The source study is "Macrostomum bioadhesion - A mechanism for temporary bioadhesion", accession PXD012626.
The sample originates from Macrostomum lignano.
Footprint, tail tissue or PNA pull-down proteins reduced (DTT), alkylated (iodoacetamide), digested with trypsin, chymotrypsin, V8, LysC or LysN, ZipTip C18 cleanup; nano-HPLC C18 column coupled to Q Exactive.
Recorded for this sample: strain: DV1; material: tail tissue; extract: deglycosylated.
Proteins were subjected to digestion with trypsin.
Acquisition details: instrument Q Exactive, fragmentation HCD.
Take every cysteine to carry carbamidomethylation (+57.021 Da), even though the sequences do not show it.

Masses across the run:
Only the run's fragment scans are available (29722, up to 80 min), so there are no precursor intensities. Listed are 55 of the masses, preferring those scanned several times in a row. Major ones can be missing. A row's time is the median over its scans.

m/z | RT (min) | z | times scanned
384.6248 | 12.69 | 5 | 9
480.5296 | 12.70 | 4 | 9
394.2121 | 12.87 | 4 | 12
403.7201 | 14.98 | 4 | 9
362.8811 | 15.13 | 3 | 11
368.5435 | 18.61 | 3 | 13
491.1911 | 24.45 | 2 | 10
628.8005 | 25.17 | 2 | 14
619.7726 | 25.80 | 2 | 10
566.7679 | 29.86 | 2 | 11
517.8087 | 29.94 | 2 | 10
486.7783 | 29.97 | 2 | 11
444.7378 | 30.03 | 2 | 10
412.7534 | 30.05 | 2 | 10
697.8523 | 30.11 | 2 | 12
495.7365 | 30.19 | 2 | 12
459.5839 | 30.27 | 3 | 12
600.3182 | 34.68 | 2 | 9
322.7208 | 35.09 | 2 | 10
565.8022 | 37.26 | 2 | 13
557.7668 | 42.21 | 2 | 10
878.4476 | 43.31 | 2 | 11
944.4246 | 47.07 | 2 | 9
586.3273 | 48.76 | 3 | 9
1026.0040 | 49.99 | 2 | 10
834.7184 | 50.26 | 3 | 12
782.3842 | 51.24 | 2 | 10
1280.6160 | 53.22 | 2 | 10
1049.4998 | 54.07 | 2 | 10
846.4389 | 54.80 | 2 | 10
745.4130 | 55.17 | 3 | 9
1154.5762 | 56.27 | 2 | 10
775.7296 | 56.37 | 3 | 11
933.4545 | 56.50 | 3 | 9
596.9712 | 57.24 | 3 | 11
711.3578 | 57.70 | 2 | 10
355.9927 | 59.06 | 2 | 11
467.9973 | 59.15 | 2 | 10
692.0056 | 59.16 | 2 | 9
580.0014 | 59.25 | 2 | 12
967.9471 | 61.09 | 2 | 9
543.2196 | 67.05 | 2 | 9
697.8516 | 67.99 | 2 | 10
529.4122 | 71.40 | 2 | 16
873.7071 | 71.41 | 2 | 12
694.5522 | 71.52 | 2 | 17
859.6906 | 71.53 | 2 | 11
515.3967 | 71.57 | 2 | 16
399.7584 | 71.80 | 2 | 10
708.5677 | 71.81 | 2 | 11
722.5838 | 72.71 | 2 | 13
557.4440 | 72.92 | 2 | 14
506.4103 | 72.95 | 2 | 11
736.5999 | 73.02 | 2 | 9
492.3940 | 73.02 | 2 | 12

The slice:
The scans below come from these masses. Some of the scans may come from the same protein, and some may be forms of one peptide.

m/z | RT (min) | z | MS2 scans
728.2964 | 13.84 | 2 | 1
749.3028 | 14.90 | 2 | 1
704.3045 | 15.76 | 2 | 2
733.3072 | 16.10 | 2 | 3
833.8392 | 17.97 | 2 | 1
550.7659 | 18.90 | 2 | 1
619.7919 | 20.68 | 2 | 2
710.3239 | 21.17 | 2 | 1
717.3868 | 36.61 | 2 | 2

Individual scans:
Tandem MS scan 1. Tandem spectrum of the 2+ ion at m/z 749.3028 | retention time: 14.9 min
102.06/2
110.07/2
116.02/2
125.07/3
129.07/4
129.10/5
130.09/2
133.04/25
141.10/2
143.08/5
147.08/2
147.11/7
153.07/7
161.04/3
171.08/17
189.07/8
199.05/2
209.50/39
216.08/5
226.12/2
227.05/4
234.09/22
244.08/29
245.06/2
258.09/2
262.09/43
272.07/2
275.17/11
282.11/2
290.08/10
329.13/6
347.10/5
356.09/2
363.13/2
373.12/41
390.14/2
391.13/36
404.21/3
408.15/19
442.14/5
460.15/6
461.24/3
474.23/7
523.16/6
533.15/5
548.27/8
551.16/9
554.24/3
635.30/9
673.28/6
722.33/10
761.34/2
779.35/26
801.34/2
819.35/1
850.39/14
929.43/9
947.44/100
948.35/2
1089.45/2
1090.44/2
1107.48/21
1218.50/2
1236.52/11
Peak labels:
y1 +K: 147.11
y3 +GA: 275.17
y4 +E: 404.21
y5 +G: 461.24
y6 +S: 548.27
y7 +S: 635.30
y8 +S: 722.33
y9 +G: 779.35
y10 +A: 850.39
y11 +P: 947.44
y11++: 474.23
y12 +C: 1107.48
y12++: 554.24
y13 +E: 1236.52
b2 +CT: 262.09
b3 +E: 391.13
b4 +C: 551.16
y1-H2O: 129.10
y1-NH3: 130.09
y9-H2O: 761.34
y11-H2O: 929.43
y12-NH3: 1090.44
y13-H2O: 1218.50
b2-H2O: 244.08
b3-H2O: 373.12
b4-H2O: 533.15
a1: 133.04
a2: 234.09
a3: 363.13
a4: 523.16
int AG: 129.07
int PAG: 226.12
int CP: 258.09
int EC-H2O: 272.07
int EC: 290.08
int CPA: 329.13
Imm-E: 102.06
Top hit: CTECPAGSSSGEGAK
Certainty: 99%
Could also be: -
Protein: a variant or close relative of Tyrosine-protein kinase ephrin type A/B receptor-like domain-containing protein (BOX15_Mlig000890g4, A0A267FZ56)

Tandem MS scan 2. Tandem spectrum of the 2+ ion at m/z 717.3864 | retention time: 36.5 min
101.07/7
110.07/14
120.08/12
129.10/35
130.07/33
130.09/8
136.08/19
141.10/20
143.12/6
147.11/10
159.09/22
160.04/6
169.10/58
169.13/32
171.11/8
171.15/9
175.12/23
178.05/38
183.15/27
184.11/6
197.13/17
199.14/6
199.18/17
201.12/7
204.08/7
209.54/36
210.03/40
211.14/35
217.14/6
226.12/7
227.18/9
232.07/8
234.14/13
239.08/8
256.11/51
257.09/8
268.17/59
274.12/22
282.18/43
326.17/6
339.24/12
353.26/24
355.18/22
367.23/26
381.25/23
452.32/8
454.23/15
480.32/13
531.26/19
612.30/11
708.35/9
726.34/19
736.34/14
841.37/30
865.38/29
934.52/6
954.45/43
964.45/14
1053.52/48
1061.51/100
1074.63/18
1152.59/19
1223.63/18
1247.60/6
Peak labels:
y1 +K: 147.11
y2 +S: 234.14
y4 +GY: 454.23
y6 +GT: 612.30
y7 +N: 726.34
y8 +D: 841.37
y9 +I: 954.45
y10 +V: 1053.52
y11 +V: 1152.59
y12 +A: 1223.63
b2 +LP: 211.14
b3 +A: 282.18
b4 +V: 381.25
b5 +V: 480.32
y1-H2O: 129.10
y1-NH3: 130.09
a2: 183.15
a4: 353.26
a5: 452.32
int PAV: 268.17
int PAVV: 367.23
Imm-Y: 136.08
Top hit: LPAVVIDNGTGYSK
Certainty: 99%
Could also be: -
Protein: Actin-related protein 3 (BOX15_Mlig000789g1, A0A267DCZ1)

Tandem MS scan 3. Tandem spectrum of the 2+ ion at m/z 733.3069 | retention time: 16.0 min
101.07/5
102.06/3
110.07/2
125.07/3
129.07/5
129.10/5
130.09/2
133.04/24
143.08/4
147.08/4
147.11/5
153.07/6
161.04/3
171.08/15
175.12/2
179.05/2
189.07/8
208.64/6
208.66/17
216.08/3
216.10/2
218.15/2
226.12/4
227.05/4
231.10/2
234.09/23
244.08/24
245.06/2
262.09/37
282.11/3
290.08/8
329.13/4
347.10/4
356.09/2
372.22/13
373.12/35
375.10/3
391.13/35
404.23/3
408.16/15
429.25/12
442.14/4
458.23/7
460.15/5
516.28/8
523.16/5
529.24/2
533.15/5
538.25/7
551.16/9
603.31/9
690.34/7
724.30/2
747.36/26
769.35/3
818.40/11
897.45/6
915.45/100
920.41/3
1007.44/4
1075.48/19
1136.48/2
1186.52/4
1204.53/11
Peak labels:
y1 +K: 147.11
y2 +A: 218.15
y4 +PG: 372.22
y5 +G: 429.25
y6 +S: 516.28
y7 +S: 603.31
y8 +S: 690.34
y9 +G: 747.36
y10 +A: 818.40
y11 +P: 915.45
y11++: 458.23
y12 +C: 1075.48
y12++: 538.25
y13 +E: 1204.53
b2 +CT: 262.09
b3 +E: 391.13
b4 +C: 551.16
y1-H2O: 129.10
y1-NH3: 130.09
y11-H2O: 897.45
y12-H2O++: 529.24
y13-H2O: 1186.52
b2-H2O: 244.08
b3-H2O: 373.12
b4-H2O: 533.15
a1: 133.04
a2: 234.09
a4: 523.16
p-H2O++: 724.30
int AG-CO: 101.07
int AG: 129.07
int AGS: 216.10
int PAG: 226.12
int TE: 231.10
int EC: 290.08
int CPA: 329.13
Imm-E: 102.06
Top hit: CTECPAGSSSGPGAK
Certainty: 99%
Could also be: -
Protein: Tyrosine-protein kinase ephrin type A/B receptor-like domain-containing protein (BOX15_Mlig000890g4, A0A267FZ56)

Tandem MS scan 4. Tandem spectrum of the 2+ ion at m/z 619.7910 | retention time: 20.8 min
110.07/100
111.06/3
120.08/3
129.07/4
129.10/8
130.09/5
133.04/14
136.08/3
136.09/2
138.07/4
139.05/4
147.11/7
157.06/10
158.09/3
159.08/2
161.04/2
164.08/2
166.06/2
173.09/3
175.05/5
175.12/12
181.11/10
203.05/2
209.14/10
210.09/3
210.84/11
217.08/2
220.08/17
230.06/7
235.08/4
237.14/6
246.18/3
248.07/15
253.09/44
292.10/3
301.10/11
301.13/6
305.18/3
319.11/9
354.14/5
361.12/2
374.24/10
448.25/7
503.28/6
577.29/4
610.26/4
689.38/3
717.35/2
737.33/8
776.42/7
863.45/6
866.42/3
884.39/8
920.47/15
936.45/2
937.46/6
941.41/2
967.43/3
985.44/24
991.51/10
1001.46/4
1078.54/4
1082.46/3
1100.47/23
Peak labels:
y1 +K: 147.11
y2 +V: 246.18
y4 +GA: 374.24
y5 +E: 503.28
y7 +SV: 689.38
y8 +S: 776.42
y9 +S: 863.45
y10 +G: 920.47
y11 +A: 991.51
y12 +S: 1078.54
b2 +CS: 248.07
b3 +A: 319.11
y1-H2O: 129.10
y1-NH3: 130.09
b2-H2O: 230.06
b3-H2O: 301.10
a1: 133.04
a2: 220.08
Top hit: CSAGSSSVEGAVK
Certainty: 99%
Could also be: -
Protein: Tyrosine-protein kinase ephrin type A/B receptor-like domain-containing protein (BOX15_Mlig000890g4, A0A267FZ56)

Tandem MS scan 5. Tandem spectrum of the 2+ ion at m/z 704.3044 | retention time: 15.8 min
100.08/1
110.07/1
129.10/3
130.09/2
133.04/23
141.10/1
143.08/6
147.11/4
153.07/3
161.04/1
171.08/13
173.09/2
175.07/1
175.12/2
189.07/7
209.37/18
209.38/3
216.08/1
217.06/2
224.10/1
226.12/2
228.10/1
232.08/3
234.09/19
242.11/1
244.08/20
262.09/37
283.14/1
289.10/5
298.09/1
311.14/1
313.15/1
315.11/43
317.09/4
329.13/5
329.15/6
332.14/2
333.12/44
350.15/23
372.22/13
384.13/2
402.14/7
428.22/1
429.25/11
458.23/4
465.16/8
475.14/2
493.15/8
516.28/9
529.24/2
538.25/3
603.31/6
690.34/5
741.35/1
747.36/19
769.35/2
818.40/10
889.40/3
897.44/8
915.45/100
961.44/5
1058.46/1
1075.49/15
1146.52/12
Peak labels:
y1 +K: 147.11
y4 +PGA: 372.22
y5 +G: 429.25
y6 +S: 516.28
y7 +S: 603.31
y8 +S: 690.34
y9 +G: 747.36
y10 +A: 818.40
y11 +P: 915.45
y11++: 458.23
y12 +C: 1075.49
y12++: 538.25
y13 +A: 1146.52
b2 +CT: 262.09
b3 +A: 333.12
b4 +C: 493.15
y1-H2O: 129.10
y1-NH3: 130.09
y11-H2O: 897.44
y12-NH3: 1058.46
y12-H2O++: 529.24
b2-H2O: 244.08
b3-H2O: 315.11
b4-H2O: 475.14
a1: 133.04
a2: 234.09
a4: 465.16
int TA: 173.09
int SS: 175.07
int SGP-H2O: 224.10
int PAG: 226.12
int AC: 232.08
int SGP: 242.11
int GPGA: 283.14
int PAGS: 313.15
int ACP: 329.13
int SSGP: 329.15
Top hit: CTACPAGSSSGPGAK
Certainty: 99%
Could also be: -
Protein: Tyrosine-protein kinase ephrin type A/B receptor-like domain-containing protein (BOX15_Mlig000890g4, A0A267FZ56)

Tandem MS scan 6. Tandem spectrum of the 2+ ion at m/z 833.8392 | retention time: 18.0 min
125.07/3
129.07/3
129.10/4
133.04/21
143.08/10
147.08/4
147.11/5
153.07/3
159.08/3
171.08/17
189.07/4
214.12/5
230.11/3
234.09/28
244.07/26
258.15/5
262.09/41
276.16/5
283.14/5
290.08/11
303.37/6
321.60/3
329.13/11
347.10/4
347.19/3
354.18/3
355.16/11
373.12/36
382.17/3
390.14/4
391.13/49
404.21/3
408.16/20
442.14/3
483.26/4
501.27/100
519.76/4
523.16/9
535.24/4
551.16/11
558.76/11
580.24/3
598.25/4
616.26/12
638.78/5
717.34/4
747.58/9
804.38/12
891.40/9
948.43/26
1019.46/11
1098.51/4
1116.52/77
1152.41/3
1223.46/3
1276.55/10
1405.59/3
Peak labels:
y1 +K: 147.11
y2 +E: 276.16
y3 +A: 347.19
y4 +G: 404.21
y5 +P: 501.27
y7 +SE: 717.34
y8 +S: 804.38
y9 +S: 891.40
y10 +G: 948.43
y11 +A: 1019.46
y12 +P: 1116.52
y12++: 558.76
y13 +C: 1276.55
y13++: 638.78
y14 +E: 1405.59
b2 +CT: 262.09
b3 +E: 391.13
b4 +C: 551.16
y1-H2O: 129.10
y2-H2O: 258.15
y5-H2O: 483.26
y12-H2O: 1098.51
b2-H2O: 244.07
b3-H2O: 373.12
a1: 133.04
a2: 234.09
a4: 523.16
int AG: 129.07
int EC: 290.08
int CPA: 329.13
int EPGA: 355.16
Top hit: CTECPAGSSSEPGAEK
Certainty: 99%
Could also be: -
Protein: Tyrosine-protein kinase ephrin type A/B receptor-like domain-containing protein (BOX15_Mlig000890g4, A0A267FZ56)

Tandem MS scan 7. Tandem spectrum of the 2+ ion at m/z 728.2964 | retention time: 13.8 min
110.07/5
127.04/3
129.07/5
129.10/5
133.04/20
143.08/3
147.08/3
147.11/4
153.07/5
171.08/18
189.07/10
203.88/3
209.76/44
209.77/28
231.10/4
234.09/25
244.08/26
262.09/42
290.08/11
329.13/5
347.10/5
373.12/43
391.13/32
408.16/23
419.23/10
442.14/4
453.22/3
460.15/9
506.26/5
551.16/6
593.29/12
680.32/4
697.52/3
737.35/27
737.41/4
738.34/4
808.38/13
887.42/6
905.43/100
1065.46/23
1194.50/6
Peak labels:
y1 +K: 147.11
y5: 419.23
y6 +S: 506.26
y7 +S: 593.29
y8 +S: 680.32
y9 +G: 737.35
y10 +A: 808.38
y11 +P: 905.43
y11++: 453.22
y12 +C: 1065.46
y13 +E: 1194.50
b2 +CT: 262.09
b3 +E: 391.13
b4 +C: 551.16
y1-H2O: 129.10
y11-H2O: 887.42
b2-H2O: 244.08
b3-H2O: 373.12
a1: 133.04
a2: 234.09
int AG: 129.07
int TE: 231.10
int EC: 290.08
int CPA: 329.13
Top hit: CTECPAGSSSGSGAK
Certainty: 99%
Could also be: -
Protein: Tyrosine-protein kinase ephrin type A/B receptor-like domain-containing protein (BOX15_Mlig000890g4, A0A267FZ56)

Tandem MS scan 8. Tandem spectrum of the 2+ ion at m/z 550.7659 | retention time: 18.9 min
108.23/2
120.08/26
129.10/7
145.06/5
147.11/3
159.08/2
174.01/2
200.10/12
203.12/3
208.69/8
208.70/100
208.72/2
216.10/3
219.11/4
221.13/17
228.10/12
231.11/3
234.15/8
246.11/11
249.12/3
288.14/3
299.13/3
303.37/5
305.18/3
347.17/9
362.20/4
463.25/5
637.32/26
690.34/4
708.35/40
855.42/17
Peak labels:
y1 +K: 147.11
y2 +S: 234.15
y3 +A: 305.18
y4 +G: 362.20
y5 +T: 463.25
y7 +SS: 637.32
y8 +A: 708.35
y9 +F: 855.42
b2 +SG: 145.06
b3 +T: 246.11
y1-H2O: 129.10
y8-H2O: 690.34
b3-H2O: 228.10
int GT: 159.08
int GAS: 216.10
int FA: 219.11
int TF-CO: 221.13
int TF-H2O: 231.11
int TF: 249.12
Imm-F: 120.08
Top hit: SGTFASSTGASK
Certainty: 99%
Could also be: -
Protein: Tyrosine-protein kinase ephrin type A/B receptor-like domain-containing protein (BOX15_Mlig000890g4, A0A267FZ56)

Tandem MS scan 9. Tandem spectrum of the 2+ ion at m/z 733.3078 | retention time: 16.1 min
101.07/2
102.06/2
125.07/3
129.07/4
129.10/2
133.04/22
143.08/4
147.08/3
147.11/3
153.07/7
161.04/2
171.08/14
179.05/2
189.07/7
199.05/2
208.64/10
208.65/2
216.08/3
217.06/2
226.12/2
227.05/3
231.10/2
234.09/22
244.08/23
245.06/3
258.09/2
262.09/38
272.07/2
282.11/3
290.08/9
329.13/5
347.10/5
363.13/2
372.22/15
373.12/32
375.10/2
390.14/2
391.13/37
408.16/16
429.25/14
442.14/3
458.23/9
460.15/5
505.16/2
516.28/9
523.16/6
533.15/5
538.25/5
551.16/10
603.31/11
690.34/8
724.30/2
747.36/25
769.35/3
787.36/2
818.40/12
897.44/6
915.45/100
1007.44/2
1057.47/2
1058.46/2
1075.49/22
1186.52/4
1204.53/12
Same precursor as scan 3 and at about the same time. The peaks in common include scan 3's y8, y9, y10, y11, y11++, y12, y12++ and y13.
Peak labels:
y1 +K: 147.11
y4 +PGA: 372.22
y5 +G: 429.25
y6 +S: 516.28
y7 +S: 603.31
y8 +S: 690.34
y9 +G: 747.36
y10 +A: 818.40
y11 +P: 915.45
y11++: 458.23
y12 +C: 1075.49
y12++: 538.25
y13 +E: 1204.53
b2 +CT: 262.09
b3 +E: 391.13
b4 +C: 551.16
y1-H2O: 129.10
y11-H2O: 897.44
y12-H2O: 1057.47
y12-NH3: 1058.46
y13-H2O: 1186.52
b2-H2O: 244.08
b3-H2O: 373.12
b4-H2O: 533.15
a1: 133.04
a2: 234.09
a3: 363.13
a4: 523.16
p-H2O++: 724.30
int AG-CO: 101.07
int AG: 129.07
int PAG: 226.12
int TE: 231.10
int CP: 258.09
int EC-H2O: 272.07
int EC: 290.08
int CPA: 329.13
Imm-E: 102.06
Top hit: CTECPAGSSSGPGAK
Certainty: 99%
Could also be: -
Protein: Tyrosine-protein kinase ephrin type A/B receptor-like domain-containing protein (BOX15_Mlig000890g4, A0A267FZ56)

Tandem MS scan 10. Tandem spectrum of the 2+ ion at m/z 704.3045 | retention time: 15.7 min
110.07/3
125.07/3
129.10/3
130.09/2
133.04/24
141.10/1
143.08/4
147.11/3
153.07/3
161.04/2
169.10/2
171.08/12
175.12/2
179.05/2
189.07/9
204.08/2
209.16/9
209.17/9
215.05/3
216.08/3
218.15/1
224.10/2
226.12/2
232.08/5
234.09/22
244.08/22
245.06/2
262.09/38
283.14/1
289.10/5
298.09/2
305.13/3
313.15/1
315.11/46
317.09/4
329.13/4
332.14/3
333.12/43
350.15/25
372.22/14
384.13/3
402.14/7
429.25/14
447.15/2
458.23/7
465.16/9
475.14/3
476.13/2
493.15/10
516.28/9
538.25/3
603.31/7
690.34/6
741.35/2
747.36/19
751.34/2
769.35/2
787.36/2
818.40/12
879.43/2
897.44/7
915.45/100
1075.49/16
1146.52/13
Same precursor as scan 5 and at about the same time. The peaks in common include that scan's y8, y9, y10, y11, y11++, y12, y12++ and y13.
Peak labels:
y1 +K: 147.11
y2 +A: 218.15
y4 +PG: 372.22
y5 +G: 429.25
y6 +S: 516.28
y7 +S: 603.31
y8 +S: 690.34
y9 +G: 747.36
y10 +A: 818.40
y11 +P: 915.45
y11++: 458.23
y12 +C: 1075.49
y12++: 538.25
y13 +A: 1146.52
b2 +CT: 262.09
b3 +A: 333.12
b4 +C: 493.15
y1-H2O: 129.10
y1-NH3: 130.09
y11-H2O: 897.44
b2-H2O: 244.08
b3-H2O: 315.11
b4-H2O: 475.14
a1: 133.04
a2: 234.09
a3: 305.13
a4: 465.16
int PA-CO: 141.10
int PA: 169.10
int AC-CO: 204.08
int PAG: 226.12
int AC: 232.08
int GPGA: 283.14
int PAGS: 313.15
int ACP: 329.13
Top hit: CTACPAGSSSGPGAK
Certainty: 99%
Could also be: -
Protein: Tyrosine-protein kinase ephrin type A/B receptor-like domain-containing protein (BOX15_Mlig000890g4, A0A267FZ56)

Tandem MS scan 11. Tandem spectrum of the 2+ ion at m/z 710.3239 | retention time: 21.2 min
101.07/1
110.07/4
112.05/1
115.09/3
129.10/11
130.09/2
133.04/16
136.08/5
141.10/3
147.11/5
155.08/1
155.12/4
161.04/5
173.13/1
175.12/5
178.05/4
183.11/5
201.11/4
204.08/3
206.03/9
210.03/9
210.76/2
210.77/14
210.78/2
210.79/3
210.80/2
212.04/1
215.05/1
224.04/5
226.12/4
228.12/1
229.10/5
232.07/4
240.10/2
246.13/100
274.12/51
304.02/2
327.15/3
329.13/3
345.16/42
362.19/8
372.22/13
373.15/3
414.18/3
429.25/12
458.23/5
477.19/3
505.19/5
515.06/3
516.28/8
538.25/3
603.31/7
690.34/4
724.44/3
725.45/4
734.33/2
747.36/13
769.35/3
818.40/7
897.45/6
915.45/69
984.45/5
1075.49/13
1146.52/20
Peak labels:
y1 +K: 147.11
y4 +PGA: 372.22
y5 +G: 429.25
y6 +S: 516.28
y7 +S: 603.31
y8 +S: 690.34
y9 +G: 747.36
y10 +A: 818.40
y11 +P: 915.45
y11++: 458.23
y12 +C: 1075.49
y12++: 538.25
y13 +A: 1146.52
b2 +CI: 274.12
b3 +A: 345.16
b4 +C: 505.19
y1-H2O: 129.10
y1-NH3: 130.09
y11-H2O: 897.45
b3-H2O: 327.15
a1: 133.04
a2: 246.13
a4: 477.19
int GP: 155.08
int AC-CO: 204.08
int PAG: 226.12
int AC: 232.07
int ACP: 329.13
Top hit: CIACPAGSSSGPGAK
Certainty: 99%
Could also be: -
Protein: Tyrosine-protein kinase ephrin type A/B receptor-like domain-containing protein (BOX15_Mlig000890g4, A0A267FZ56)

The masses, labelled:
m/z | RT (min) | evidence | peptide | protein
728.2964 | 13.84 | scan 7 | CTECPAGSSSGSGAK | Tyrosine-protein kinase ephrin type A/B receptor-like domain-containing protein (A0A267FZ56)
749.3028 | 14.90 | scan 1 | CTECPAGSSSGEGAK | a variant or close relative of Tyrosine-protein kinase ephrin type A/B receptor-like domain-containing protein (A0A267FZ56)
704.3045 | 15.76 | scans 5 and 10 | CTACPAGSSSGPGAK | Tyrosine-protein kinase ephrin type A/B receptor-like domain-containing protein (A0A267FZ56)
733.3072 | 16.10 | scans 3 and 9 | CTECPAGSSSGPGAK | Tyrosine-protein kinase ephrin type A/B receptor-like domain-containing protein (A0A267FZ56)
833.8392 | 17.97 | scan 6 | CTECPAGSSSEPGAEK | Tyrosine-protein kinase ephrin type A/B receptor-like domain-containing protein (A0A267FZ56)
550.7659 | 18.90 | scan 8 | SGTFASSTGASK | Tyrosine-protein kinase ephrin type A/B receptor-like domain-containing protein (A0A267FZ56)
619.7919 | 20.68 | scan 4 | CSAGSSSVEGAVK | Tyrosine-protein kinase ephrin type A/B receptor-like domain-containing protein (A0A267FZ56)
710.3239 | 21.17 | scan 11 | CIACPAGSSSGPGAK | Tyrosine-protein kinase ephrin type A/B receptor-like domain-containing protein (A0A267FZ56)
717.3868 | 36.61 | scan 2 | LPAVVIDNGTGYSK | Actin-related protein 3 (A0A267DCZ1)

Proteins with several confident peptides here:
- Scans 1, 3, 4, 5, 6, 7, 8, 9, 10 and 11: 8 peptides of Tyrosine-protein kinase ephrin type A/B receptor-like domain-containing protein (BOX15_Mlig000890g4, A0A267FZ56) or of its close relatives.